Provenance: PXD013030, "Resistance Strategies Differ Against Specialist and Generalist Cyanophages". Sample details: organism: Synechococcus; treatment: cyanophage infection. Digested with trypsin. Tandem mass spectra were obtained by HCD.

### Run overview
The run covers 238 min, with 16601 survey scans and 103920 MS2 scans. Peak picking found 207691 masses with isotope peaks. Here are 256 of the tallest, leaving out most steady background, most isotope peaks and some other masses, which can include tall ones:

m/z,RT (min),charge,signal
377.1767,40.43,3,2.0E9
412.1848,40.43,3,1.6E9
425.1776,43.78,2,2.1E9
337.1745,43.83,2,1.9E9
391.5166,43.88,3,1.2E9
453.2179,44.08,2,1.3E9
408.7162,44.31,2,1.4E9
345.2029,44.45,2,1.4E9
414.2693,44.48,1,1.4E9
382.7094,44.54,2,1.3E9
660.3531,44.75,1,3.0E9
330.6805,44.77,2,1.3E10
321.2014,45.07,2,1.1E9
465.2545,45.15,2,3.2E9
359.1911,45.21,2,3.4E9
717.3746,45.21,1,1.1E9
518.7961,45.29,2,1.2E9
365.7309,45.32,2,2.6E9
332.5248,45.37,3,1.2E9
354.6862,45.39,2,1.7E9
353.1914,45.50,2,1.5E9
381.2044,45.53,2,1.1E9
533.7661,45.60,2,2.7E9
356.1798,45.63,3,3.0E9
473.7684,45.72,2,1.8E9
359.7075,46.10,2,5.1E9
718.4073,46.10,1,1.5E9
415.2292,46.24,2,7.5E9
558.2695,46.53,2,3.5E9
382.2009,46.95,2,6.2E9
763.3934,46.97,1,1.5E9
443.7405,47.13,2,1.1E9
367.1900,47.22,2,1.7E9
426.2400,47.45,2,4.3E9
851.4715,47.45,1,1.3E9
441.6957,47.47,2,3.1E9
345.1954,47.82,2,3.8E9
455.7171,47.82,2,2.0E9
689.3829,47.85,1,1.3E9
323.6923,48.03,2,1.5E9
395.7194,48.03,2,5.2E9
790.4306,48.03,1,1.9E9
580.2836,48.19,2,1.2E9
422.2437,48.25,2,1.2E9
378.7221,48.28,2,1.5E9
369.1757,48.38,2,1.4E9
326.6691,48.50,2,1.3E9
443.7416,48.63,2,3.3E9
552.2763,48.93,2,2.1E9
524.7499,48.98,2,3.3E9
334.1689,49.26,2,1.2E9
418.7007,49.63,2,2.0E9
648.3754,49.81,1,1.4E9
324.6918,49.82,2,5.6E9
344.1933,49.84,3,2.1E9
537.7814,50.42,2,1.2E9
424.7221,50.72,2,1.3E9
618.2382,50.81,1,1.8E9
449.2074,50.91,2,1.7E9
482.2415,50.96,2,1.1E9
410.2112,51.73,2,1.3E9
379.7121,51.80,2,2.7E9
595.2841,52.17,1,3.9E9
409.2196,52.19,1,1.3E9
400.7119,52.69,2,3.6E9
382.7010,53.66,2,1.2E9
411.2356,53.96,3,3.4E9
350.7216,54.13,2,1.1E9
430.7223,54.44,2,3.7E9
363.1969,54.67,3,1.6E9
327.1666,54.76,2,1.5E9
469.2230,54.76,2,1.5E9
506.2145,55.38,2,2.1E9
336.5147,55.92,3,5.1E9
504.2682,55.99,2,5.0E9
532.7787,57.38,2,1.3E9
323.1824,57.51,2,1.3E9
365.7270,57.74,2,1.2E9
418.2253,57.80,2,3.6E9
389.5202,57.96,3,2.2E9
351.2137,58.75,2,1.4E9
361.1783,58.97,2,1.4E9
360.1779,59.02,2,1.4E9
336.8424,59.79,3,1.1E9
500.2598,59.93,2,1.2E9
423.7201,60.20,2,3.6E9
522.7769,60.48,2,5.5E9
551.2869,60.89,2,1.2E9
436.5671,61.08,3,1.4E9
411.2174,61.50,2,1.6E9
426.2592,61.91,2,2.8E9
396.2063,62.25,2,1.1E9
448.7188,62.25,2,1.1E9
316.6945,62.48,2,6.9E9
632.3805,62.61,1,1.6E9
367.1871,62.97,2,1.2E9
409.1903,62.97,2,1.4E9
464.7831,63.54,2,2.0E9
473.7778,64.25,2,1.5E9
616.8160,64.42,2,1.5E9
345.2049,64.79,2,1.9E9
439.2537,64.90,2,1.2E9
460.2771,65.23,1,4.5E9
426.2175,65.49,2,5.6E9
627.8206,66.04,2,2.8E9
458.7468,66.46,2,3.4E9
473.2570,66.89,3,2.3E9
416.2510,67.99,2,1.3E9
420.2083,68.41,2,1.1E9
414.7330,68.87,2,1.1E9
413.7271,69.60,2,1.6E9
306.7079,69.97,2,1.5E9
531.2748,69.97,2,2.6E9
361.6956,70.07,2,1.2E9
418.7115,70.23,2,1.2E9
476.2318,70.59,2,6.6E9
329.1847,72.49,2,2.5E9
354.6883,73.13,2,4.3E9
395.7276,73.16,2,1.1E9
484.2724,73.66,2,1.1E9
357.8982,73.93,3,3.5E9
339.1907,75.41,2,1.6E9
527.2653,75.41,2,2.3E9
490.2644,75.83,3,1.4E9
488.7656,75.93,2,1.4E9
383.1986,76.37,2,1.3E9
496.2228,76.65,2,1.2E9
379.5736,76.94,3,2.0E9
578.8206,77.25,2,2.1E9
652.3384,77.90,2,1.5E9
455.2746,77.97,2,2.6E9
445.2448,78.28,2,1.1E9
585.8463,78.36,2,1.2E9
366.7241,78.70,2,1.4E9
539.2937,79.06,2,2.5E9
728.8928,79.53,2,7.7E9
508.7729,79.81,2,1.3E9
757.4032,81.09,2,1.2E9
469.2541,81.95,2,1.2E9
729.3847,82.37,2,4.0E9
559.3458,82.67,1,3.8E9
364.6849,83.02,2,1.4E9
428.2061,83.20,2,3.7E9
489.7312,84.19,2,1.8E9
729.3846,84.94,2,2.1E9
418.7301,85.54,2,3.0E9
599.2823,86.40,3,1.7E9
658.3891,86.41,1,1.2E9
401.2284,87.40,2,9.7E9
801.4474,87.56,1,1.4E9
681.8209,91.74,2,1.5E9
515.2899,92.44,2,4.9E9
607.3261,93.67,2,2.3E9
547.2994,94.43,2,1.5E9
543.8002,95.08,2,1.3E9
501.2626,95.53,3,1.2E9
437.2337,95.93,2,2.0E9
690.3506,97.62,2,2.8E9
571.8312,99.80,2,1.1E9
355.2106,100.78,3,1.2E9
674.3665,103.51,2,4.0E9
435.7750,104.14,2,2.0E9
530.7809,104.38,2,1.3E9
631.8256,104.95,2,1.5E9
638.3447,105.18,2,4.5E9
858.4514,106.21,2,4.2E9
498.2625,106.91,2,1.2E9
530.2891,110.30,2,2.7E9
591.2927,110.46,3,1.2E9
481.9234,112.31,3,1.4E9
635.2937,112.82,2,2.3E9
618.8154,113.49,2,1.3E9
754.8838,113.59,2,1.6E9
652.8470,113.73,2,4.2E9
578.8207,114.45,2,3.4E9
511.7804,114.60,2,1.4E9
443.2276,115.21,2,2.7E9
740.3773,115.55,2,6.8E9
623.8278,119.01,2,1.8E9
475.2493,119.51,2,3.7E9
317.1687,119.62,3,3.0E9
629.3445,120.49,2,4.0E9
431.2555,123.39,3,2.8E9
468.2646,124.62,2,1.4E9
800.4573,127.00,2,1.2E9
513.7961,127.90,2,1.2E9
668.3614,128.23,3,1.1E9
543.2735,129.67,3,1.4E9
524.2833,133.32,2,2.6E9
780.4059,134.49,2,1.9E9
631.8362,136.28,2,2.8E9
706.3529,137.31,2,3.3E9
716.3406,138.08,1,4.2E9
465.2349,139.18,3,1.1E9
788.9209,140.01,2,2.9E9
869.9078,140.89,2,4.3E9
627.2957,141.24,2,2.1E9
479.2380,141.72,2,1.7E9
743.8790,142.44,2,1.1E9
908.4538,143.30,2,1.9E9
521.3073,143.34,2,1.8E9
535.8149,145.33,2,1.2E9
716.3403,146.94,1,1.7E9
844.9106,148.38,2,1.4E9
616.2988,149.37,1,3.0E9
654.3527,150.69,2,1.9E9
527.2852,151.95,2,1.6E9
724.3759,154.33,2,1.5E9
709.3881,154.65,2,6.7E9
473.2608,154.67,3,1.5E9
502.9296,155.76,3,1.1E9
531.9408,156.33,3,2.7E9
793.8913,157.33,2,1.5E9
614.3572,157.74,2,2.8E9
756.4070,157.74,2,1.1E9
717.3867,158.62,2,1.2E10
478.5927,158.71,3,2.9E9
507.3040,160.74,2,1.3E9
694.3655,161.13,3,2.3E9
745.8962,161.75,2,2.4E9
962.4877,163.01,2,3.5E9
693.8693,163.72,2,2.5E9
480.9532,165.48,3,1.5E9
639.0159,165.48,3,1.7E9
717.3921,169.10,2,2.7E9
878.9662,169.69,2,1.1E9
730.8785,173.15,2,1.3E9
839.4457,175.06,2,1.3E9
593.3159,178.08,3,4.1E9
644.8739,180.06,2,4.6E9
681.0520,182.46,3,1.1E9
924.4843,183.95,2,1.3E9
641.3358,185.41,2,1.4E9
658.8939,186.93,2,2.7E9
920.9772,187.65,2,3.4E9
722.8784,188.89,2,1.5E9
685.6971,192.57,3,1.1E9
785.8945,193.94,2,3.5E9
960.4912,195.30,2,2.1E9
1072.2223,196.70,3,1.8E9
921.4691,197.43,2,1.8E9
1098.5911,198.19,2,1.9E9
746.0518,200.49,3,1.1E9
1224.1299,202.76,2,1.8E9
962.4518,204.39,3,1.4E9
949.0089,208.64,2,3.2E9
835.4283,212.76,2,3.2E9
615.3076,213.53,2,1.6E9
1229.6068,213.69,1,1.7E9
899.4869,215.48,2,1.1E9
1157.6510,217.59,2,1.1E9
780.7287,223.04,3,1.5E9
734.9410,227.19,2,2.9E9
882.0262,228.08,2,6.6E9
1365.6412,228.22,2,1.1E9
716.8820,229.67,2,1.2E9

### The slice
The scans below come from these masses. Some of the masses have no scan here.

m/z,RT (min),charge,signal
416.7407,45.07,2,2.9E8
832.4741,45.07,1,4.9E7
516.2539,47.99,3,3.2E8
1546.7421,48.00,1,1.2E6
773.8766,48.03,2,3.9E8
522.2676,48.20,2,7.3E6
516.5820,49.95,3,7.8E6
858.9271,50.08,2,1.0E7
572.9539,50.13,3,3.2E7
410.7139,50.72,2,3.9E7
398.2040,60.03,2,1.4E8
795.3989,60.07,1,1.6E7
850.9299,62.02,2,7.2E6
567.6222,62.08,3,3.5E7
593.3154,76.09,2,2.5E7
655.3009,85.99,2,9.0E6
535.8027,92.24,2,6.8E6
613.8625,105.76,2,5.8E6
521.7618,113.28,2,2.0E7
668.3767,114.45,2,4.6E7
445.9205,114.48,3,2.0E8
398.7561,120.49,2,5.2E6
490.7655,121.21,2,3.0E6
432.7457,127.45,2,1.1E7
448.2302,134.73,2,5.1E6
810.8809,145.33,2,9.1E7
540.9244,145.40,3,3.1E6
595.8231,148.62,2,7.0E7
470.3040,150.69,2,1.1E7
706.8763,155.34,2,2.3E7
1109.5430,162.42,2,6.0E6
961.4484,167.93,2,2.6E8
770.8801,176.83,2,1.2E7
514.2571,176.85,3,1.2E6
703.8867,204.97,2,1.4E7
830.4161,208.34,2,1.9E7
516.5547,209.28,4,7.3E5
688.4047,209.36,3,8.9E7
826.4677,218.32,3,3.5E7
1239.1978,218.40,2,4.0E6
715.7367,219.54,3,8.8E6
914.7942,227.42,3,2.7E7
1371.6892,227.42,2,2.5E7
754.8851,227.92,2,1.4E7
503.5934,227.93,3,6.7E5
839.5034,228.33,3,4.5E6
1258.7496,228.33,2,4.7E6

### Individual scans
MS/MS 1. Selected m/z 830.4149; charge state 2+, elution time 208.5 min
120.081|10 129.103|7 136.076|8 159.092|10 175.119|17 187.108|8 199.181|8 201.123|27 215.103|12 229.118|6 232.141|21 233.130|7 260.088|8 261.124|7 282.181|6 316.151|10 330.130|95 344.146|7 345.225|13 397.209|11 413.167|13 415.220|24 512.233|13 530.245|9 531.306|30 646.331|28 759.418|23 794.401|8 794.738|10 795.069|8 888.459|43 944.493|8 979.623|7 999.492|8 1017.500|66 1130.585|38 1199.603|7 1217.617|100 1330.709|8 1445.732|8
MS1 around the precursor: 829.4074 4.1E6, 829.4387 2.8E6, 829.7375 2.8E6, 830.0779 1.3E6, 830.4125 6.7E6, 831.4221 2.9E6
Ranking: {"VDDISLEEIDWLGR": 0.99}
Identified fragments: [(159.092, "imm. W"), (175.119, "y1"), (187.108, "a2"), (201.123, "int(IS)"), (215.103, "b2"), (229.118, "int(DI)"), (232.141, "y2"), (316.151, "int(DIS)"), (330.130, "b3"), (344.146, "int(DDI)"), (345.225, "y3"), (512.233, "b5-H2O"), (530.245, "b5"), (531.306, "y4"), (646.331, "y5"), (759.418, "y6"), (888.459, "y7"), (999.492, "y8-H2O"), (1017.500, "y8"), (1130.585, "y9"), (1199.603, "y10-H2O"), (1217.617, "y10"), (1330.709, "y11"), (1445.732, "y12")]

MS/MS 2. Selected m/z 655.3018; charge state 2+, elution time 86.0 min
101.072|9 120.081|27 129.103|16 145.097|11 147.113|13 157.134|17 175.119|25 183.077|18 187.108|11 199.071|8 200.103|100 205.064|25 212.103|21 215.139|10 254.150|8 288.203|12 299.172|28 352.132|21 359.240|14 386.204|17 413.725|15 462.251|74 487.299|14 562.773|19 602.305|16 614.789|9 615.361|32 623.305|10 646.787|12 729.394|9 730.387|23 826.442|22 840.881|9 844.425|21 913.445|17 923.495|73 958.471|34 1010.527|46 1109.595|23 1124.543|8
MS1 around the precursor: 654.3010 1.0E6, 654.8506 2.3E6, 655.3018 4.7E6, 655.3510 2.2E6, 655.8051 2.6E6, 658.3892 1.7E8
Ranking: {"M[Oxidation]GFNNDGAQALR": 0.99}
Identified fragments: [(101.072, "imm. Q"), (120.081, "imm. F"), (175.119, "y1"), (205.064, "b2"), (288.203, "y2"), (352.132, "b3"), (359.240, "y3"), (487.299, "y4"), (615.361, "y6"), (623.305, "precursor-CH4SO^2+"), (646.787, "precursor-NH3^2+"), (730.387, "y7"), (844.425, "y8"), (958.471, "y9")]
Likely also present: AQVSPPPLESQR/2 at m/z 654.85, with b2 200.103, b3 299.172, b4 386.204, y6 729.394, y7 826.442, y8 923.495, y9 1010.527, y10 1109.595

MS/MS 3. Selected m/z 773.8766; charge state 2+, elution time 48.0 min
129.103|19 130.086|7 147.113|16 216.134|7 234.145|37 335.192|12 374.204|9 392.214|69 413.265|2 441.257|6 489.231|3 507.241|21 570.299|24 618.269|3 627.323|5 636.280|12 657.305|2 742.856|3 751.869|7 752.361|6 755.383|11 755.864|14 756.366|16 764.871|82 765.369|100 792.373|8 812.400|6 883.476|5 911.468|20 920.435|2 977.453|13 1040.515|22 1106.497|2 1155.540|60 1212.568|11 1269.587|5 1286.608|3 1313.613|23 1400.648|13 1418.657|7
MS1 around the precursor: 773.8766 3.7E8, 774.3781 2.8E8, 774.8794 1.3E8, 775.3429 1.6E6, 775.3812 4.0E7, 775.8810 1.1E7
Ranking: {"RGQVEGQGVEDGTSK": 0.99}
Identified fragments: [(129.103, "y1-H2O"), (130.086, "y1-NH3"), (147.113, "y1"), (216.134, "y2-H2O"), (234.145, "y2"), (335.192, "y3"), (374.204, "y4-H2O"), (392.214, "y4"), (413.265, "a4"), (441.257, "b4"), (489.231, "y10^2+"), (507.241, "y5"), (570.299, "b5"), (618.269, "y6-H2O"), (627.323, "b6"), (636.280, "y6"), (657.305, "b13^2+"), (755.383, "b7"), (764.871, "precursor-H2O^2+"), (765.369, "precursor-NH3^2+"), (792.373, "y8"), (812.400, "b8"), (883.476, "a9"), (911.468, "b9"), (920.435, "y9"), (977.453, "y10"), (1040.515, "b10"), (1106.497, "y11"), (1155.540, "b11"), (1212.568, "b12"), (1313.613, "b13"), (1400.648, "b14")]

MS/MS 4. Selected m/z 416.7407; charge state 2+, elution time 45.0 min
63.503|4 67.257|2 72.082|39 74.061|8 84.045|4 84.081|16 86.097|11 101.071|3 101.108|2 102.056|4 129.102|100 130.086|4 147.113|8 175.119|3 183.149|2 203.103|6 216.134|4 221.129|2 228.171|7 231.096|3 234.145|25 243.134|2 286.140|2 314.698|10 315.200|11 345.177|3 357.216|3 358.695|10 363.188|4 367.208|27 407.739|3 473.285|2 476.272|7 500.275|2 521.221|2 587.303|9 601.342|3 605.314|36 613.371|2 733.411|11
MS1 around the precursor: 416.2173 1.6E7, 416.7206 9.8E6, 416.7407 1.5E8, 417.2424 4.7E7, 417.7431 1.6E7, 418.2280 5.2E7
Ranking: {"VKELESK": 0.90}
Identified fragments: [(72.082, "imm. V"), (84.045, "imm. E-H2O"), (84.081, "imm. K-NH3"), (86.097, "imm. L/I"), (101.108, "imm. K"), (102.056, "imm. E"), (129.102, "y1-H2O"), (130.086, "y1-NH3"), (147.113, "y1"), (216.134, "y2-H2O"), (228.171, "b2"), (234.145, "y2"), (243.134, "int(EL)"), (345.177, "y3-H2O"), (357.216, "b3"), (358.695, "y6-NH3^2+"), (363.188, "y3"), (367.208, "y6^2+"), (407.739, "precursor-H2O^2+"), (476.272, "y4"), (500.275, "int(KELE)"), (587.303, "y5-H2O"), (605.314, "y5"), (733.411, "y6")]

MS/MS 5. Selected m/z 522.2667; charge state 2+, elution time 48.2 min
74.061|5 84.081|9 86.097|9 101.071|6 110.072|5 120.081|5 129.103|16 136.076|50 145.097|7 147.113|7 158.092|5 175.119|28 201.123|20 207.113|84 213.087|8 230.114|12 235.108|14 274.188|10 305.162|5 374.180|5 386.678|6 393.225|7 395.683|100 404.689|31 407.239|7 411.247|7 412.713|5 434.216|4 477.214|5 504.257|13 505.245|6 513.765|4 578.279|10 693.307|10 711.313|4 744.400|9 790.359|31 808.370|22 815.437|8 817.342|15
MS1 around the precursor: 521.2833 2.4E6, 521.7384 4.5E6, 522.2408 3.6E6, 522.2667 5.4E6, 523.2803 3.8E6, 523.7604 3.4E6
Ranking: not identified

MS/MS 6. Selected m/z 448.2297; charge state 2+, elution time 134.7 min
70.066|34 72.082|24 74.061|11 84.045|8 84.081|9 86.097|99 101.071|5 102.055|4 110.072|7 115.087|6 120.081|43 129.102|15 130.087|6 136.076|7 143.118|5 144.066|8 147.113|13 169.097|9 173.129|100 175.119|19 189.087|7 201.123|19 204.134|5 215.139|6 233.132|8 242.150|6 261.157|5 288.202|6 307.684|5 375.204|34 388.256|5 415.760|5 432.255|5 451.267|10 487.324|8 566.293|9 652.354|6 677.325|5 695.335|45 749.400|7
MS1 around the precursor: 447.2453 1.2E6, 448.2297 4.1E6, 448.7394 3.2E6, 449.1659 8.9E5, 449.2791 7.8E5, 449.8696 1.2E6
Ranking: {"SIEDYLR": 0.99}
Identified fragments: [(84.045, "imm. E-H2O"), (86.097, "imm. L/I"), (102.055, "imm. E"), (136.076, "imm. Y"), (173.129, "a2"), (175.119, "y1"), (201.123, "b2"), (288.202, "y2"), (451.267, "y3"), (566.293, "y4"), (677.325, "y5-H2O"), (695.335, "y5")]

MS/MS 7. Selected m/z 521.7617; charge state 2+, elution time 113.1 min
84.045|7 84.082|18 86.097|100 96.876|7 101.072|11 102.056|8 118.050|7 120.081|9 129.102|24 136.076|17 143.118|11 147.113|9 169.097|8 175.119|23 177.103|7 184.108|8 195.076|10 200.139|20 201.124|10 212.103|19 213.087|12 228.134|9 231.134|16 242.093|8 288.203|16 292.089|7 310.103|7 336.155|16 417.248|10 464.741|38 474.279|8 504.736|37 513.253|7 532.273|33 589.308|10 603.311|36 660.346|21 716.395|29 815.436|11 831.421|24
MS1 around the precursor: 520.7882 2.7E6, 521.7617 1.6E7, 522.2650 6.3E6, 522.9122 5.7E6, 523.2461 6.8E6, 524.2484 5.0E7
Ranking: {"NPDLADELR": 0.99}
Identified fragments: [(84.045, "imm. E-H2O"), (86.097, "imm. L/I"), (102.056, "imm. E"), (175.119, "y1"), (184.108, "a2"), (195.076, "b2-NH3"), (212.103, "b2"), (213.087, "int(PD)"), (288.203, "y2"), (310.103, "b3-NH3"), (417.248, "y3"), (464.741, "y8^2+"), (513.253, "precursor-NH3^2+"), (532.273, "y4"), (603.311, "y5"), (716.395, "y6"), (831.421, "y7")]

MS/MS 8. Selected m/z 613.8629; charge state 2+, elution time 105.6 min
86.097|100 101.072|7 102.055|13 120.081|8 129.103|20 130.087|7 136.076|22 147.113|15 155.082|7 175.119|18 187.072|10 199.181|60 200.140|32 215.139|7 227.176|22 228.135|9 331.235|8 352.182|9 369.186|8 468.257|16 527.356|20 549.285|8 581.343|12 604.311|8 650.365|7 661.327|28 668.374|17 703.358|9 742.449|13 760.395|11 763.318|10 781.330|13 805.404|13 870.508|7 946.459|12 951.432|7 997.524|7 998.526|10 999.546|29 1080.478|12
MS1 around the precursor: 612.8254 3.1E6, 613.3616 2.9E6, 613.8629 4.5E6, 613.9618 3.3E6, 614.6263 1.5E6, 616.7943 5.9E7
Ranking: {"LIEQNTPVALK as its M+1 isotope": 0.99}
Identified fragments: [(86.097, "imm. L/I"), (101.072, "imm. Q"), (102.055, "imm. E"), (129.103, "y1-H2O"), (130.087, "y1-NH3"), (147.113, "y1"), (199.181, "a2"), (227.176, "b2"), (331.235, "y3"), (527.356, "y5"), (742.449, "y7"), (870.508, "y8"), (999.546, "y9")]

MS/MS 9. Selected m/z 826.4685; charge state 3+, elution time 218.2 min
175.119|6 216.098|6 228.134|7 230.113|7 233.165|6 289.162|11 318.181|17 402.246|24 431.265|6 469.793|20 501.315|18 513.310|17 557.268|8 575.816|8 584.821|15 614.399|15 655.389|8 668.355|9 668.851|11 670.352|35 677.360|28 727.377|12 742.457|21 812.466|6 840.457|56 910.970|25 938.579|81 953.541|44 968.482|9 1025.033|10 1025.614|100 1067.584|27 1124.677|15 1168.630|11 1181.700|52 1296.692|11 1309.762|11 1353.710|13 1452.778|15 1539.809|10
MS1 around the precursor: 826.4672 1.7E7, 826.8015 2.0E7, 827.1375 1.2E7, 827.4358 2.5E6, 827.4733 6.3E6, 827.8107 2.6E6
Ranking: {"DADRVIGLLNTQGVSPVQLVLNR": 0.99}
Identified fragments: [(175.119, "y1"), (216.098, "int(NT)"), (228.134, "int(LN)"), (230.113, "int(TQ)"), (289.162, "y2"), (402.246, "y3"), (469.793, "y8^2+"), (501.315, "y4"), (513.310, "y9^2+"), (557.268, "b5"), (575.816, "b11-H2O^2+"), (584.821, "b11^2+"), (614.399, "y5"), (655.389, "y12^2+"), (668.355, "b13-H2O^2+"), (668.851, "b13-NH3^2+"), (670.352, "b6"), (677.360, "b13^2+"), (727.377, "b7"), (742.457, "y6"), (812.466, "a8"), (840.457, "b8"), (938.579, "y8"), (953.541, "b9"), (1025.614, "y9"), (1067.584, "b10"), (1124.677, "y10"), (1168.630, "b11"), (1181.700, "y11"), (1296.692, "b12"), (1309.762, "y12"), (1353.710, "b13"), (1452.778, "b14"), (1539.809, "b15")]

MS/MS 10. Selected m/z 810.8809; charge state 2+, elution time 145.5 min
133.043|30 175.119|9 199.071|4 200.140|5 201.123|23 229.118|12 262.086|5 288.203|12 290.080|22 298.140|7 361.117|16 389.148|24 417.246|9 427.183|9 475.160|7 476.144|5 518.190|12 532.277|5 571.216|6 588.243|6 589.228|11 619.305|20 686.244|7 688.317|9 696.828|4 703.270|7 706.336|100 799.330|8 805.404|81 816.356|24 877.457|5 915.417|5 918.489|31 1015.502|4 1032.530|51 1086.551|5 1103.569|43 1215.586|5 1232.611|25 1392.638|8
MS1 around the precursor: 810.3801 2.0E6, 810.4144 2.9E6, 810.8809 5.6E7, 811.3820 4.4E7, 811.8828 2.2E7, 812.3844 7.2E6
Ranking: {"DLC[Carbamidomethyl]EANLVSSDELR": 0.99}
Identified fragments: [(133.043, "imm. C(cam)"), (175.119, "y1"), (201.123, "a2"), (229.118, "b2"), (262.086, "int(C[Carbamidomethyl]E-CO)"), (288.203, "y2"), (290.080, "int(C[Carbamidomethyl]E)"), (361.117, "int(C[Carbamidomethyl]EA)"), (389.148, "b3"), (417.246, "y3"), (475.160, "int(C[Carbamidomethyl]EAN)"), (518.190, "b4"), (532.277, "y4"), (571.216, "b5-H2O"), (589.228, "b5"), (619.305, "y5"), (686.244, "b6-NH3"), (696.828, "y12^2+"), (703.270, "b6"), (706.336, "y6"), (799.330, "b7-NH3"), (805.404, "y7"), (816.356, "b7"), (915.417, "b8"), (918.489, "y8"), (1015.502, "y9-NH3"), (1032.530, "y9"), (1086.551, "y10-NH3"), (1103.569, "y10"), (1215.586, "y11-NH3"), (1232.611, "y11"), (1392.638, "y12")]

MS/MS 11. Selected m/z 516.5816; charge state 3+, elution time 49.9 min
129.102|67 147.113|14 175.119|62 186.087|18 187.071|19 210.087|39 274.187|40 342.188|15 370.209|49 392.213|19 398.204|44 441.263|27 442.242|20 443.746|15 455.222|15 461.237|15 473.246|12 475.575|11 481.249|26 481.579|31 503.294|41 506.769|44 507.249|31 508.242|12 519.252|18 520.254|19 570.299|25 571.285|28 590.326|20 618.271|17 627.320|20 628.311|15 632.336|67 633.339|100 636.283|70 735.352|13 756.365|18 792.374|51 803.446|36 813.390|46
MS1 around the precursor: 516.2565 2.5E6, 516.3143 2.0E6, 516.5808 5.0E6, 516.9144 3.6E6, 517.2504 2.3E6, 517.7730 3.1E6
Relative to scan 3, the neutral mass is about 0.98 Da heavier. Recurring here: scan 3's b5, b6, y1, y4, y6 and y8. Shifted by that mass: that scan's b7 to 756.365, b8 to 813.390.
Ranking: {"RGQVEGQ[Deamidated]GVEDGTSK": 0.75, "RGQ[Deamidated]VEGQGVEDGTSK": 0.15}
Too few site-determining ions to place the modification firmly.
Identified fragments, assuming the first: [(129.102, "y1-H2O"), (147.113, "y1"), (342.188, "b3"), (392.213, "y4"), (570.299, "b5"), (618.271, "y6-H2O"), (627.320, "b6"), (636.283, "y6"), (735.352, "y7"), (756.365, "b7"), (792.374, "y8"), (813.390, "b8")]

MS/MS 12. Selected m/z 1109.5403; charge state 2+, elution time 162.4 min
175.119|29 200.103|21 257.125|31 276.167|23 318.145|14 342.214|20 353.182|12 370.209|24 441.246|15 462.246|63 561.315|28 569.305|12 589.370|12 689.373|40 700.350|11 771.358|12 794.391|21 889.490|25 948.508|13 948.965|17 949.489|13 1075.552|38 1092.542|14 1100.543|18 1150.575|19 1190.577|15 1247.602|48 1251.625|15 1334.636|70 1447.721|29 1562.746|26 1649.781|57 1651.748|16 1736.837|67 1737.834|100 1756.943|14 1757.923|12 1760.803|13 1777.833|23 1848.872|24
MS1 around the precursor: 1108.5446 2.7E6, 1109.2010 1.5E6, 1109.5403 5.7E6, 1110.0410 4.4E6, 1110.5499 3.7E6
Ranking: {"AQGLAQSDLSGDGESIQVWTR": 0.99}
Identified fragments: [(175.119, "y1"), (200.103, "b2"), (257.125, "b3"), (276.167, "y2"), (342.214, "a4"), (353.182, "b4-NH3"), (370.209, "b4"), (441.246, "b5"), (462.246, "y3"), (561.315, "y4"), (569.305, "b6"), (689.373, "y5"), (771.358, "b8"), (889.490, "y7"), (1075.552, "y9"), (1100.543, "precursor-H2O^2+"), (1190.577, "y10"), (1247.602, "y11"), (1334.636, "y12"), (1447.721, "y13"), (1562.746, "y14"), (1649.781, "y15"), (1760.803, "y16-NH3"), (1777.833, "y16"), (1848.872, "y17")]

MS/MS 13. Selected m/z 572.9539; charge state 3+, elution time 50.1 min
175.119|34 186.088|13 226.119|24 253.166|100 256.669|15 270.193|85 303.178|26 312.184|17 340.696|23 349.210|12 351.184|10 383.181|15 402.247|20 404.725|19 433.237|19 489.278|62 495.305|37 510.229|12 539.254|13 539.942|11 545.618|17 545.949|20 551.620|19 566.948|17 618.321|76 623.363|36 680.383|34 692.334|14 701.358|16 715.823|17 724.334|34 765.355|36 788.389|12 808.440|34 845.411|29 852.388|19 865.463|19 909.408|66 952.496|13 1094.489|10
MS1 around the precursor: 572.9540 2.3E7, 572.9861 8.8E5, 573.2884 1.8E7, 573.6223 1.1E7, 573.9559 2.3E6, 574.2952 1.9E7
Ranking: {"LRPQQGQGSM[Oxidation]ESVQR": 0.99}
Identified fragments: [(175.119, "y1"), (186.088, "int(QG)"), (226.119, "int(PQ)"), (253.166, "b2-NH3"), (270.193, "b2"), (303.178, "y2"), (312.184, "b5^2+"), (340.696, "b6^2+"), (351.184, "y6-CH4SO^2+"), (383.181, "y6^2+"), (402.247, "y3"), (404.725, "b7^2+"), (433.237, "b8^2+"), (489.278, "y4"), (495.305, "b4"), (510.229, "y9-H2O^2+"), (539.254, "int(PQQGQ)"), (551.620, "precursor-CH4SO^3+"), (566.948, "precursor-H2O^3+"), (618.321, "y5"), (623.363, "b5"), (680.383, "b6"), (692.334, "y13-CH4SO^2+"), (701.358, "y6-CH4SO"), (715.823, "y13-NH3^2+"), (724.334, "y13^2+"), (765.355, "y6"), (788.389, "y7-CH4SO"), (808.440, "b7"), (845.411, "y8-CH4SO"), (852.388, "y7"), (865.463, "b8"), (909.408, "y8"), (952.496, "b9"), (1094.489, "y10")]

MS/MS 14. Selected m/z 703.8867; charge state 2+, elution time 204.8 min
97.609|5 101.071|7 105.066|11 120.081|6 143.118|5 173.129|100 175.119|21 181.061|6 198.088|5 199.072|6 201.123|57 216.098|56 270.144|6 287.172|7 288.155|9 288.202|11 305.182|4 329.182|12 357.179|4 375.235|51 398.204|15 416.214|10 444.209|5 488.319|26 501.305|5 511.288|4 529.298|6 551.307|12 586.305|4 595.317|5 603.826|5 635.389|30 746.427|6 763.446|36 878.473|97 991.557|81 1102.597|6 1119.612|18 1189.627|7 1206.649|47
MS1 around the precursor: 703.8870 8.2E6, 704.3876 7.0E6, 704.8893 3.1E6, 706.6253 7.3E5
Ranking: {"SLSQLDQFLSLR": 0.99}
Identified fragments: [(101.071, "imm. Q"), (120.081, "imm. F"), (173.129, "a2"), (175.119, "y1"), (198.088, "int(SQ-H2O)"), (201.123, "b2"), (216.098, "int(SQ)"), (270.144, "b3-H2O"), (288.155, "b3"), (288.202, "y2"), (329.182, "int(LSQ)"), (357.179, "int(QLD)"), (375.235, "y3"), (398.204, "b4-H2O"), (416.214, "b4"), (444.209, "int(SQLD)"), (488.319, "y4"), (501.305, "a5"), (511.288, "b5-H2O"), (529.298, "b5"), (551.307, "y9-H2O^2+"), (595.317, "y10-NH3^2+"), (603.826, "y10^2+"), (635.389, "y5"), (746.427, "y6-NH3"), (763.446, "y6"), (878.473, "y7"), (991.557, "y8"), (1102.597, "y9-NH3"), (1119.612, "y9"), (1189.627, "y10-NH3"), (1206.649, "y10")]

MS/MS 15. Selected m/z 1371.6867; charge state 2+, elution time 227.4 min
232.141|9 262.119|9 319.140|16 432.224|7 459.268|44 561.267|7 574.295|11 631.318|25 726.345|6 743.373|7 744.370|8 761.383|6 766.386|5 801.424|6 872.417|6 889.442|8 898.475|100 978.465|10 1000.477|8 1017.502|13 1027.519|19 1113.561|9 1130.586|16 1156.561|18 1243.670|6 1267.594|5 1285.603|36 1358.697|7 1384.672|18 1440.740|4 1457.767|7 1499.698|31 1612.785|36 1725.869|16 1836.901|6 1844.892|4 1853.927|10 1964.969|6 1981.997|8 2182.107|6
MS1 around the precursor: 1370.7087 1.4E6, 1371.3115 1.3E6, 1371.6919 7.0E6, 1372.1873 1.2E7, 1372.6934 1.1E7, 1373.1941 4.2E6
Ranking: {"NFGIESLQQILDVEEEPGLGN[Deamidated]GGLGR": 0.99}
Identified fragments: [(232.141, "y2"), (262.119, "b2"), (319.140, "b3"), (432.224, "b4"), (459.268, "y5"), (561.267, "b5"), (574.295, "y6"), (631.318, "y7"), (743.373, "b7-H2O"), (761.383, "b7"), (801.424, "y9"), (872.417, "b8-NH3"), (889.442, "b8"), (898.475, "y10"), (1000.477, "b9-NH3"), (1017.502, "b9"), (1027.519, "y11"), (1113.561, "b10-NH3"), (1130.586, "b10"), (1156.561, "y12"), (1243.670, "b11"), (1267.594, "y13-H2O"), (1285.603, "y13"), (1358.697, "b12"), (1384.672, "y14"), (1440.740, "b13-NH3"), (1457.767, "b13"), (1499.698, "y15"), (1612.785, "y16"), (1725.869, "y17"), (1836.901, "y18-NH3"), (1844.892, "b16"), (1853.927, "y18"), (1964.969, "y19-NH3"), (1981.997, "y19"), (2182.107, "y21")]

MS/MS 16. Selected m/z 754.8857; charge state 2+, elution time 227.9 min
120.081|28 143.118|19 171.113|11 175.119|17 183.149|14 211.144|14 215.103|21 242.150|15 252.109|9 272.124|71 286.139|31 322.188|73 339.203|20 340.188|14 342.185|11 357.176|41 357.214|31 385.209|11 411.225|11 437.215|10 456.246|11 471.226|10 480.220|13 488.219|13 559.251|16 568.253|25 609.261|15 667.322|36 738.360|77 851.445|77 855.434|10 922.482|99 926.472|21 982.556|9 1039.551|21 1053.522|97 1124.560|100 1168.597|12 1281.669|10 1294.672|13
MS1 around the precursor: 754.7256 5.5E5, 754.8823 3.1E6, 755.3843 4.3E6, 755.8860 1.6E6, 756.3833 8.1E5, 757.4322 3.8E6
Ranking: {"VDGLAMALAVMDFR": 0.99}
Identified fragments: [(120.081, "imm. F"), (143.118, "int(GL-CO)"), (171.113, "int(GL)"), (175.119, "y1"), (215.103, "b2"), (242.150, "int(GLA)"), (272.124, "b3"), (286.139, "int(DGL)"), (322.188, "y2"), (357.176, "int(DGLA)"), (357.214, "a4"), (385.209, "b4"), (437.215, "y3"), (456.246, "b5"), (568.253, "y4"), (667.322, "y5"), (738.360, "y6"), (851.445, "y7"), (922.482, "y8"), (1053.522, "y9"), (1124.560, "y10"), (1294.672, "y12")]

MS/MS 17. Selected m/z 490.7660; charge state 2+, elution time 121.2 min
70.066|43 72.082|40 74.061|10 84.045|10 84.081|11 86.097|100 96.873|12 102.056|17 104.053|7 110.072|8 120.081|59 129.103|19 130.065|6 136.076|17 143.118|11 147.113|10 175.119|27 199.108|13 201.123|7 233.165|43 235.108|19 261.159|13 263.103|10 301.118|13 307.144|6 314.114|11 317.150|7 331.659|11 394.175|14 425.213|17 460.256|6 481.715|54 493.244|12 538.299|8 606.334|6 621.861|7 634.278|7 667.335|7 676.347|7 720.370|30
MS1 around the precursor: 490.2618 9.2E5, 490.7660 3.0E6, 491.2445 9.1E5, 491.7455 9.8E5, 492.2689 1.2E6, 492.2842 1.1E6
Ranking: {"FINLVSC[Carbamidomethyl]K": 0.99}
Identified fragments: [(72.082, "imm. V"), (84.081, "imm. K-NH3"), (86.097, "imm. L/I"), (120.081, "imm. F"), (129.103, "y1-H2O"), (147.113, "y1"), (233.165, "a2"), (261.159, "b2"), (307.144, "y2"), (394.175, "y3"), (493.244, "y4"), (606.334, "y5"), (720.370, "y6")]

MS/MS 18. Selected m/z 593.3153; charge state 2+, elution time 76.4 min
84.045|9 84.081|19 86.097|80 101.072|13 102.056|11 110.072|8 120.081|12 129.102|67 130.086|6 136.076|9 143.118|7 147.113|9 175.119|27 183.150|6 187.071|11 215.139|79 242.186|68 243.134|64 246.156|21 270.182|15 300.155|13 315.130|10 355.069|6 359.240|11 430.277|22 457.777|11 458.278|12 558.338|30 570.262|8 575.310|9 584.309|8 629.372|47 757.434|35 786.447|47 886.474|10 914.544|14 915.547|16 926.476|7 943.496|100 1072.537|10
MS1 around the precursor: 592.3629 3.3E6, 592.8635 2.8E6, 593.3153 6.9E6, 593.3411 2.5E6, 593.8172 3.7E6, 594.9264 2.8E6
Ranking: {"LEGEQAQALAR": 0.99}
Identified fragments: [(84.045, "imm. E-H2O"), (86.097, "imm. L/I"), (101.072, "imm. Q"), (102.056, "imm. E"), (175.119, "y1"), (187.071, "int(EG)"), (215.139, "a2"), (243.134, "b2"), (246.156, "y2"), (300.155, "b3"), (315.130, "int(GEQ)"), (359.240, "y3"), (430.277, "y4"), (558.338, "y5"), (584.309, "precursor-H2O^2+"), (629.372, "y6"), (757.434, "y7"), (886.474, "y8"), (926.476, "y9-NH3"), (943.496, "y9"), (1072.537, "y10")]

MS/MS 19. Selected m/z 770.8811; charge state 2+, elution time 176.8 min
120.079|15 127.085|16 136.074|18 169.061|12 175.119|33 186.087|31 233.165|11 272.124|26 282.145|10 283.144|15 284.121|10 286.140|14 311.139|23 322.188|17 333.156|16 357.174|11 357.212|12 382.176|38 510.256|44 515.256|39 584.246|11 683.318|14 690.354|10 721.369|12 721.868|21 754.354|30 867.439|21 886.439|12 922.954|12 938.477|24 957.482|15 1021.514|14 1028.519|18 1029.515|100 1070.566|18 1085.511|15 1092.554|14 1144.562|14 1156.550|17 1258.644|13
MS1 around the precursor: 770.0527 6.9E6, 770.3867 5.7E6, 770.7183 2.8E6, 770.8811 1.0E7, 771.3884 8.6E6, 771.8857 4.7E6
Compared with scan 16, this peptide measures about 31.99 Da heavier. The peaks in common include scan 16's b3, y1 and y2. Shifted by that mass: scan 16's y9 to 1085.511, y10 to 1156.550.
Ranking: {"VDGLAM[Oxidation]ALAVM[Oxidation]DFR": 0.99}
Identified fragments: [(120.079, "imm. F"), (175.119, "y1"), (272.124, "b3"), (286.140, "int(DGL)"), (322.188, "y2"), (584.246, "y4"), (683.318, "y5"), (690.354, "y6-CH4SO"), (754.354, "y6"), (867.439, "y7"), (938.477, "y8"), (1021.514, "y9-CH4SO"), (1085.511, "y9"), (1092.554, "y10-CH4SO"), (1156.550, "y10")]

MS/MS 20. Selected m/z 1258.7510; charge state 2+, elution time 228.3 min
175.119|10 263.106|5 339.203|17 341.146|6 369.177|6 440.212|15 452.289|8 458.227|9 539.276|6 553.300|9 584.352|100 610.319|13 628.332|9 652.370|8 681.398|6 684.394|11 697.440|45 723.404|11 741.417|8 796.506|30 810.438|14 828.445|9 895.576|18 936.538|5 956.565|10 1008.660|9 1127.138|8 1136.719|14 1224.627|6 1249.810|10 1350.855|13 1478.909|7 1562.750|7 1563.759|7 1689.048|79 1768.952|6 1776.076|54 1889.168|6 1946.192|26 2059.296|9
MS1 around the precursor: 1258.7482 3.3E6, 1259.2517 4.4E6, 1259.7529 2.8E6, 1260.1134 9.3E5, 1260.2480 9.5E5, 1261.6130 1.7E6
Ranking: {"EAASVLGLSPLQTLQLVVLPQALR": 0.99}
Identified fragments: [(175.119, "y1"), (339.203, "int(PLQ)"), (341.146, "b4-H2O"), (440.212, "b5-H2O"), (458.227, "b5"), (553.300, "b6-H2O"), (584.352, "y5"), (610.319, "b7-H2O"), (628.332, "b7"), (681.398, "int(PLQTLQ)"), (697.440, "y6"), (723.404, "b8-H2O"), (741.417, "b8"), (796.506, "y7"), (810.438, "b9-H2O"), (828.445, "b9"), (895.576, "y8"), (1008.660, "y9"), (1136.719, "y10"), (1249.810, "y11"), (1350.855, "y12"), (1478.909, "y13"), (1689.048, "y15"), (1776.076, "y16"), (1889.168, "y17"), (1946.192, "y18")]

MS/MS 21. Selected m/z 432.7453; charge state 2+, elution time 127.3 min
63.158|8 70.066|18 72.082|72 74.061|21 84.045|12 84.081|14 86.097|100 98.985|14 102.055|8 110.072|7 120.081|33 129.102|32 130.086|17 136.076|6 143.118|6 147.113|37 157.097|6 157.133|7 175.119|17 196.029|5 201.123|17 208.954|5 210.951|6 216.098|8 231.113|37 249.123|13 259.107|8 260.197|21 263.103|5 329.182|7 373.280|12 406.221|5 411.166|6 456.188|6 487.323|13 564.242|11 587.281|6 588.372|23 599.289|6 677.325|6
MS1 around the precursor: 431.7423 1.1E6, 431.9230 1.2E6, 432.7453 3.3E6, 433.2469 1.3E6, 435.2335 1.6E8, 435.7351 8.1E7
Ranking: {"EFTNLLK": 0.99}
Identified fragments: [(74.061, "imm. T"), (84.045, "imm. E-H2O"), (84.081, "imm. K-NH3"), (86.097, "imm. L/I"), (102.055, "a1"), (120.081, "imm. F"), (129.102, "y1-H2O"), (130.086, "y1-NH3"), (147.113, "y1"), (216.098, "int(TN)"), (249.123, "a2"), (259.107, "b2-H2O"), (260.197, "y2"), (329.182, "int(TNL)"), (373.280, "y3"), (487.323, "y4"), (587.281, "b5-H2O"), (588.372, "y5")]

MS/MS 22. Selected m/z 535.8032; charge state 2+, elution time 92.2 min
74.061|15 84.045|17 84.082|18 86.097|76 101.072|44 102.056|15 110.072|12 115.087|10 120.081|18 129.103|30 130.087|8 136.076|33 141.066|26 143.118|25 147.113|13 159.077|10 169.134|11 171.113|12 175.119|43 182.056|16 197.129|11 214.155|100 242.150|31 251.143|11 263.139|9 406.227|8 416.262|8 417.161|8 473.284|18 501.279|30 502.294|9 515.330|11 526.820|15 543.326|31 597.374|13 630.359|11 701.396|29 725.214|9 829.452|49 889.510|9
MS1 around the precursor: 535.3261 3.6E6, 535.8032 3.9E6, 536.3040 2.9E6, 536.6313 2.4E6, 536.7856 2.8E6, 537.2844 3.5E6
Ranking: {"[Carbamidomethyl]-ALQADVAAVR": 0.65}
Identified fragments: [(84.045, "imm. Q-NH3"), (86.097, "imm. L/I"), (101.072, "a1"), (143.118, "int(VA-CO)"), (171.113, "int(VA)"), (175.119, "y1"), (214.155, "a2"), (242.150, "b2"), (406.227, "y8-H2O^2+"), (416.262, "y4"), (515.330, "y5"), (630.359, "y6"), (701.396, "y7"), (829.452, "y8")]

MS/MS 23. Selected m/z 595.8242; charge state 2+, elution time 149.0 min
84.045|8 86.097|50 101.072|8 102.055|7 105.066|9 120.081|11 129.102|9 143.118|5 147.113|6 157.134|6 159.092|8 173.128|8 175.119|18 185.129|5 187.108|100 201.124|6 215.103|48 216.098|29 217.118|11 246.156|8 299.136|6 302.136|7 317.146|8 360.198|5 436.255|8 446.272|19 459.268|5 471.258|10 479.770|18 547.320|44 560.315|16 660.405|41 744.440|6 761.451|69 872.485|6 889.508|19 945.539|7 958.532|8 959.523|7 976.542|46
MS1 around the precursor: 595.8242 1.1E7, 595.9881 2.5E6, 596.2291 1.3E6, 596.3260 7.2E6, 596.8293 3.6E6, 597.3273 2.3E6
Ranking: {"DVSQTLTSLAR": 0.99}
Identified fragments: [(84.045, "imm. Q-NH3"), (86.097, "imm. L/I"), (101.072, "imm. Q"), (157.134, "int(LA-CO)"), (173.128, "int(SL-CO)"), (175.119, "y1"), (185.129, "int(LA)"), (187.108, "a2"), (201.124, "int(SL)"), (215.103, "b2"), (216.098, "int(SQ)"), (246.156, "y2"), (299.136, "int(SQT-H2O)"), (302.136, "b3"), (317.146, "int(SQT)"), (436.255, "y8-H2O^2+"), (446.272, "y4"), (479.770, "y9-H2O^2+"), (547.320, "y5"), (660.405, "y6"), (761.451, "y7"), (872.485, "y8-NH3"), (889.508, "y8"), (958.532, "y9-H2O"), (959.523, "y9-NH3"), (976.542, "y9")]

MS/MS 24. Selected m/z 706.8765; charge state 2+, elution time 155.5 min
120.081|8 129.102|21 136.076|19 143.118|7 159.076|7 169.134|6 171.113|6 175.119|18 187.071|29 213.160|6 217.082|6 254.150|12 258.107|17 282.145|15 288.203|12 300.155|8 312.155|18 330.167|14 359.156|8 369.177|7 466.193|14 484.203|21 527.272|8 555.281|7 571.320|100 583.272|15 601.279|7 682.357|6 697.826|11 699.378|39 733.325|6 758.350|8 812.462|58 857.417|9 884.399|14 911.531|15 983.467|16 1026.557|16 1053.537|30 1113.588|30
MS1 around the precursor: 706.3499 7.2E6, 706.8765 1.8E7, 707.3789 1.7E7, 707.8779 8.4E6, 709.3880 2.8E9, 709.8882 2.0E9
Ranking: {"EGLSDVLQPGEIR": 0.99}
Identified fragments: [(143.118, "int(GL-CO)"), (159.076, "a2"), (171.113, "int(GL)"), (175.119, "y1"), (187.071, "b2"), (213.160, "int(VL)"), (282.145, "b3-H2O"), (288.203, "y2"), (300.155, "b3"), (369.177, "b4-H2O"), (484.203, "b5-H2O"), (571.320, "y5"), (583.272, "b6-H2O"), (601.279, "b6"), (682.357, "y6-NH3"), (699.378, "y6"), (812.462, "y7"), (911.531, "y8"), (1026.557, "y9"), (1113.588, "y10")]

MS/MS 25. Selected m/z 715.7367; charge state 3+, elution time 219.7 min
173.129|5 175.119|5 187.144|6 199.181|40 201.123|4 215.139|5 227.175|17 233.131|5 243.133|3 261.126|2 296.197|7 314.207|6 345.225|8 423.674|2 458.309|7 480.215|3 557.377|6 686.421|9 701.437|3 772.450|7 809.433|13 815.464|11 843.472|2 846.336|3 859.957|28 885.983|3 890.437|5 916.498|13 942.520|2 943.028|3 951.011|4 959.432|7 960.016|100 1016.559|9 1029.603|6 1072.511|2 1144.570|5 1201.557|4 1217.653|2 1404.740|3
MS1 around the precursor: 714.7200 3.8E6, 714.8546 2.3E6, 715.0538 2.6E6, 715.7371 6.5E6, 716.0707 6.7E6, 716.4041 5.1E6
Ranking: {"LLSITGRPYDTLEEVIGLR": 0.99}
Identified fragments: [(173.129, "int(LS-CO)"), (175.119, "y1"), (187.144, "int(IT-CO)"), (199.181, "a2"), (201.123, "int(LS)"), (215.139, "int(IT)"), (227.175, "b2"), (243.133, "int(LE)"), (296.197, "b3-H2O"), (314.207, "b3"), (345.225, "y3"), (458.309, "y4"), (557.377, "y5"), (686.421, "y6"), (809.433, "y14^2+"), (815.464, "y7"), (859.957, "y15^2+"), (916.498, "y16^2+"), (951.011, "y17-H2O^2+"), (960.016, "y17^2+"), (1016.559, "y18^2+"), (1029.603, "y9"), (1217.653, "b11"), (1404.740, "y12")]

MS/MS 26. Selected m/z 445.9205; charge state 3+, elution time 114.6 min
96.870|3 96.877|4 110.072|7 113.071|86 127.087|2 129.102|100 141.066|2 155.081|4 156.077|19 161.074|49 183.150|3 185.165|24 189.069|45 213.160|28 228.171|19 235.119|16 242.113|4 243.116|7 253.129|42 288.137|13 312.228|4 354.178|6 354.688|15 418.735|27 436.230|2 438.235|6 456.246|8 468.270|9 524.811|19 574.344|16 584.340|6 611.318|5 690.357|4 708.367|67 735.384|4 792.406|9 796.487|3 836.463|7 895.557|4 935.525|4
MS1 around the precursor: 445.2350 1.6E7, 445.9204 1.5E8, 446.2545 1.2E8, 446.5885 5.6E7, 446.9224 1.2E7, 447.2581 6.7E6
Ranking: {"GMVLVKPGSITPH": 0.99}
Identified fragments: [(110.072, "imm. H"), (127.087, "int(PG-CO)"), (155.081, "int(PG)"), (156.077, "y1"), (161.074, "a2"), (185.165, "int(VL-CO)"), (189.069, "b2"), (213.160, "int(VL)"), (228.171, "int(VK)"), (235.119, "y2-H2O"), (242.113, "int(PGS)"), (253.129, "y2"), (288.137, "b3"), (312.228, "int(VLV)"), (354.178, "y3"), (354.688, "y7^2+"), (418.735, "y8^2+"), (456.246, "int(PGSIT)"), (468.270, "y9^2+"), (524.811, "y10^2+"), (574.344, "y11^2+"), (611.318, "y6"), (690.357, "y7-H2O"), (708.367, "y7"), (836.463, "y8"), (935.525, "y9")]

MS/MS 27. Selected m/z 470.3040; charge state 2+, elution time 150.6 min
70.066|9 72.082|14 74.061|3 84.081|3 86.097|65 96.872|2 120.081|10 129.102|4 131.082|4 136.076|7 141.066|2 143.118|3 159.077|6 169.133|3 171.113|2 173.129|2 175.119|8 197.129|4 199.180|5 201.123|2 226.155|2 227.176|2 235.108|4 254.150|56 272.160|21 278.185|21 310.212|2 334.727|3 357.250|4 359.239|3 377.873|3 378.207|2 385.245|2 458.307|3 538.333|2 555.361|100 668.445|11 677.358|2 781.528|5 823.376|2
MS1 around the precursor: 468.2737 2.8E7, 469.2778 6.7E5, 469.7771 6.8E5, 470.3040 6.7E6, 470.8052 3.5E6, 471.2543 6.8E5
Ranking: {"GTLLPVLAR": 0.99}
Identified fragments: [(70.066, "imm. P"), (72.082, "imm. V"), (74.061, "imm. T"), (86.097, "imm. L/I"), (131.082, "a2"), (141.066, "b2-H2O"), (159.077, "b2"), (169.133, "int(PV-CO)"), (175.119, "y1"), (197.129, "int(PV)"), (199.180, "int(LL-CO)"), (227.176, "int(LL)"), (254.150, "b3-H2O"), (272.160, "b3"), (278.185, "y5^2+"), (310.212, "int(LPV)"), (334.727, "y6^2+"), (357.250, "a4"), (359.239, "y3"), (385.245, "b4"), (458.307, "y4"), (538.333, "y5-NH3"), (555.361, "y5"), (668.445, "y6"), (781.528, "y7")]

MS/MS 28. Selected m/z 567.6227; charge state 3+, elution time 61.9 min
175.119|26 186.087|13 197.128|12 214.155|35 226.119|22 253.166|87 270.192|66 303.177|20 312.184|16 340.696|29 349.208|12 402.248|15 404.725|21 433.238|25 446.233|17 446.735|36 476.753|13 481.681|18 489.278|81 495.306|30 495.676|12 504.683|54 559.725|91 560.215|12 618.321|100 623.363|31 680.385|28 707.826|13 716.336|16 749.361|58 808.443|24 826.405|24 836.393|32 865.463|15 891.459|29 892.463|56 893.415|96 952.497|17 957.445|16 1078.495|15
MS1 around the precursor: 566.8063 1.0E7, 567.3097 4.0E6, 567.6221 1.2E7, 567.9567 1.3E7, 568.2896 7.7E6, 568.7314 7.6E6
Relative to scan 13, the neutral mass is about 15.99 Da lighter. The peaks in common include scan 13's b8, b8^2+, b9, y1, y2, y3, y4 and y5. Moved by the same mass, divided by the ion's charge: that scan's y6 to 749.361, y7 to 836.393, y8 to 893.415, y10 to 1078.495, y13^2+ to 716.336.
Ranking: {"LRPQQGQGSMESVQR": 0.99}
Identified fragments: [(175.119, "y1"), (186.087, "int(QG)"), (226.119, "int(PQ)"), (253.166, "b2-NH3"), (270.192, "b2"), (303.177, "y2"), (312.184, "b5^2+"), (340.696, "b6^2+"), (402.248, "y3"), (404.725, "b7^2+"), (433.238, "b8^2+"), (476.753, "b9^2+"), (489.278, "y4"), (495.306, "b4"), (618.321, "y5"), (623.363, "b5"), (680.385, "b6"), (707.826, "y13-NH3^2+"), (716.336, "y13^2+"), (749.361, "y6"), (808.443, "b7"), (836.393, "y7"), (865.463, "b8"), (893.415, "y8"), (952.497, "b9"), (1078.495, "y10")]

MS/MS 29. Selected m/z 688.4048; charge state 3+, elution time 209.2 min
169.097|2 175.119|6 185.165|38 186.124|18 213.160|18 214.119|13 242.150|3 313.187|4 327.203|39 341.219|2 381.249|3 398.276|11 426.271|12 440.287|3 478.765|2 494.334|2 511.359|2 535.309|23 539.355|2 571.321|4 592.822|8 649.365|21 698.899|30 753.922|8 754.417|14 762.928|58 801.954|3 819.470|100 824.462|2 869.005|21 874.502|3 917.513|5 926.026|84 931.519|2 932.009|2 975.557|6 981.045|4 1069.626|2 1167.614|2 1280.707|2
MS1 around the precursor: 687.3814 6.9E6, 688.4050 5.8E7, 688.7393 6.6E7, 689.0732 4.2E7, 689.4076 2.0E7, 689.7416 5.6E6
Ranking: {"LVNVLQVLDLTQRPAVER": 0.99}
Identified fragments: [(169.097, "int(PA)"), (175.119, "y1"), (185.165, "a2"), (186.124, "int(VN-CO)"), (213.160, "b2"), (214.119, "int(VN)"), (242.150, "int(LQ)"), (313.187, "int(VNV)"), (327.203, "b3"), (341.219, "int(VLQ)"), (398.276, "a4"), (426.271, "b4"), (440.287, "int(VLQV)"), (478.765, "y8^2+"), (511.359, "a5"), (535.309, "y9^2+"), (539.355, "b5"), (571.321, "y5"), (592.822, "y10^2+"), (649.365, "y11^2+"), (698.899, "y12^2+"), (753.922, "y13-H2O^2+"), (754.417, "y13-NH3^2+"), (762.928, "y13^2+"), (819.470, "y14^2+"), (869.005, "y15^2+"), (917.513, "y16-NH3^2+"), (926.026, "y16^2+"), (975.557, "y17^2+"), (1167.614, "y10-NH3"), (1280.707, "y11-NH3")]

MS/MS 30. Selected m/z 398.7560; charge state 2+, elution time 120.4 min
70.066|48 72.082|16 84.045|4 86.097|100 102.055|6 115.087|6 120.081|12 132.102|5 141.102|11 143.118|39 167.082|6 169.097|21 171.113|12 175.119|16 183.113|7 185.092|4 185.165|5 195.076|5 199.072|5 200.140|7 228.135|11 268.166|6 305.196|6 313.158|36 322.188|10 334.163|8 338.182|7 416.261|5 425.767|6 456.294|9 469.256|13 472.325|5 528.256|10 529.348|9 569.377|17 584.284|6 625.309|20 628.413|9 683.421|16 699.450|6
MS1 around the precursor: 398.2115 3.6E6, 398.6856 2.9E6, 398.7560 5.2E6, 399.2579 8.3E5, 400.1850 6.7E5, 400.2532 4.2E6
Ranking: {"PAVLALGR": 0.98}
Identified fragments: [(70.066, "imm. P"), (72.082, "imm. V"), (86.097, "imm. L/I"), (141.102, "a2"), (143.118, "int(AV-CO)"), (169.097, "b2"), (171.113, "int(AV)"), (175.119, "y1"), (268.166, "b3"), (416.261, "y4"), (529.348, "y5"), (628.413, "y6"), (699.450, "y7")]

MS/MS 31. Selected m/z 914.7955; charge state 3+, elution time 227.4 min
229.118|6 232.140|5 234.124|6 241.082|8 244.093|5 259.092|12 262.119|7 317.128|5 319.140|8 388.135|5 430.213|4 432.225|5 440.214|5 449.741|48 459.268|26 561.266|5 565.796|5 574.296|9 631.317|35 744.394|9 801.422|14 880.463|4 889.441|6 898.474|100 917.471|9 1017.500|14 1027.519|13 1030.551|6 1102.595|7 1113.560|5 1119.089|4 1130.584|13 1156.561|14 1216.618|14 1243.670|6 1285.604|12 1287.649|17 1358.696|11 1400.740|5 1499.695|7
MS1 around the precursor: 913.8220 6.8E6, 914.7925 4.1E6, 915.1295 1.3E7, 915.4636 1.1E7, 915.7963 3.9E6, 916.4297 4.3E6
Same neutral mass as scan 15, at another charge and at about the same time. The peaks in common include scan 15's y6, y7, y9, y10, y11, y12, y13 and y15.
Ranking: {"NFGIESLQQILDVEEEPGLGN[Deamidated]GGLGR": 0.99}
Identified fragments: [(229.118, "int(LD)"), (232.140, "y2"), (234.124, "a2"), (241.082, "int(EE-H2O)"), (259.092, "int(EE)"), (262.119, "b2"), (319.140, "b3"), (388.135, "int(EEE)"), (432.225, "b4"), (440.214, "int(PGLGN[Deamidated])"), (449.741, "y10^2+"), (459.268, "y5"), (561.266, "b5"), (574.296, "y6"), (631.317, "y7"), (744.394, "y8"), (801.422, "y9"), (889.441, "b8"), (898.474, "y10"), (1017.500, "b9"), (1027.519, "y11"), (1102.595, "a10"), (1113.560, "b10-NH3"), (1130.584, "b10"), (1156.561, "y12"), (1243.670, "b11"), (1285.604, "y13"), (1358.696, "b12"), (1499.695, "y15")]

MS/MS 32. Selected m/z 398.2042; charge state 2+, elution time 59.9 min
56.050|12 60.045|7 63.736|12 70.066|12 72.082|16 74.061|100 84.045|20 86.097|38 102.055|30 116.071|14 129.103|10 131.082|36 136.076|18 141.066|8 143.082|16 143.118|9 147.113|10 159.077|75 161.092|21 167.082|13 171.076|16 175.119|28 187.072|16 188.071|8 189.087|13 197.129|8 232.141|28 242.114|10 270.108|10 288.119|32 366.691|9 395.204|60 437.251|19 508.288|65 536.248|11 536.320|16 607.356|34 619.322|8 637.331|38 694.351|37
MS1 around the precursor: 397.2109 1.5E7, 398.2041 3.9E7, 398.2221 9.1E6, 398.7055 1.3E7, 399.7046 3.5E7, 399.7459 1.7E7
Ranking: {"TGELYGR": 0.99}
Identified fragments: [(74.061, "a1"), (84.045, "imm. E-H2O"), (86.097, "imm. L/I"), (102.055, "imm. E"), (131.082, "a2"), (136.076, "imm. Y"), (141.066, "b2-H2O"), (159.077, "b2"), (175.119, "y1"), (187.072, "int(GE)"), (232.141, "y2"), (270.108, "b3-H2O"), (288.119, "b3"), (395.204, "y3"), (508.288, "y4"), (619.322, "y5-H2O"), (637.331, "y5"), (694.351, "y6")]

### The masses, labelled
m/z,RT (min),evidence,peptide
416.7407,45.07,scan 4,VKELESK
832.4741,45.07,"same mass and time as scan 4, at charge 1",VKELESK
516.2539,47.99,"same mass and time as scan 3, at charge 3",RGQVEGQGVEDGTSK
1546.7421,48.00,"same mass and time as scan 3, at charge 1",RGQVEGQGVEDGTSK
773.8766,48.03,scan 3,RGQVEGQGVEDGTSK
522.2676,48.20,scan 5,unknown
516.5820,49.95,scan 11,RGQVEGQ[Deamidated]GVEDGTSK (site uncertain)
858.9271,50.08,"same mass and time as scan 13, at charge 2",LRPQQGQGSM[Oxidation]ESVQR
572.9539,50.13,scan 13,LRPQQGQGSM[Oxidation]ESVQR
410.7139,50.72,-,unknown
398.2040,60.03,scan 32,TGELYGR
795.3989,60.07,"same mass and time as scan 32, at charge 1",TGELYGR
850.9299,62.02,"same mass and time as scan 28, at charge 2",LRPQQGQGSMESVQR
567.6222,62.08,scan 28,LRPQQGQGSMESVQR
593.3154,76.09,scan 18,LEGEQAQALAR
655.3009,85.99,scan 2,M[Oxidation]GFNNDGAQALR
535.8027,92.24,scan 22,[Carbamidomethyl]-ALQADVAAVR (uncertain)
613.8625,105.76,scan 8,LIEQNTPVALK as its M+1 isotope
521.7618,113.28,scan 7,NPDLADELR
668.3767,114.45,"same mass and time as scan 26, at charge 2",GMVLVKPGSITPH
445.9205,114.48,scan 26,GMVLVKPGSITPH
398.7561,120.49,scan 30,PAVLALGR
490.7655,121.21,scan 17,FINLVSC[Carbamidomethyl]K
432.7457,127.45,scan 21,EFTNLLK
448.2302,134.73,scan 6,SIEDYLR
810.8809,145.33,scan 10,DLC[Carbamidomethyl]EANLVSSDELR
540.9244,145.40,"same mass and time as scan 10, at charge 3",DLC[Carbamidomethyl]EANLVSSDELR
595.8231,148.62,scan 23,DVSQTLTSLAR
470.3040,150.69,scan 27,GTLLPVLAR
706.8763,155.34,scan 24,EGLSDVLQPGEIR
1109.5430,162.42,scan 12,AQGLAQSDLSGDGESIQVWTR
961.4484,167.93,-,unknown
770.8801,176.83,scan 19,VDGLAM[Oxidation]ALAVM[Oxidation]DFR
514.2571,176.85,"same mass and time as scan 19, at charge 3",VDGLAM[Oxidation]ALAVM[Oxidation]DFR
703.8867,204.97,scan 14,SLSQLDQFLSLR
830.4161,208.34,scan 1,VDDISLEEIDWLGR
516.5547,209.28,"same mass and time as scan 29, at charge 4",LVNVLQVLDLTQRPAVER
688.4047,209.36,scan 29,LVNVLQVLDLTQRPAVER
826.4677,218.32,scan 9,DADRVIGLLNTQGVSPVQLVLNR
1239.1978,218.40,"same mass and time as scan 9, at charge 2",DADRVIGLLNTQGVSPVQLVLNR
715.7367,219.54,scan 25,LLSITGRPYDTLEEVIGLR
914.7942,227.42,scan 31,NFGIESLQQILDVEEEPGLGN[Deamidated]GGLGR
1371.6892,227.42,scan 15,NFGIESLQQILDVEEEPGLGN[Deamidated]GGLGR
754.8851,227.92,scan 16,VDGLAMALAVMDFR
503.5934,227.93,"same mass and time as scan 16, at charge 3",VDGLAMALAVMDFR
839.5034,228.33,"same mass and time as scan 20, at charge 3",EAASVLGLSPLQTLQLVVLPQALR
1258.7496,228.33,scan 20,EAASVLGLSPLQTLQLVVLPQALR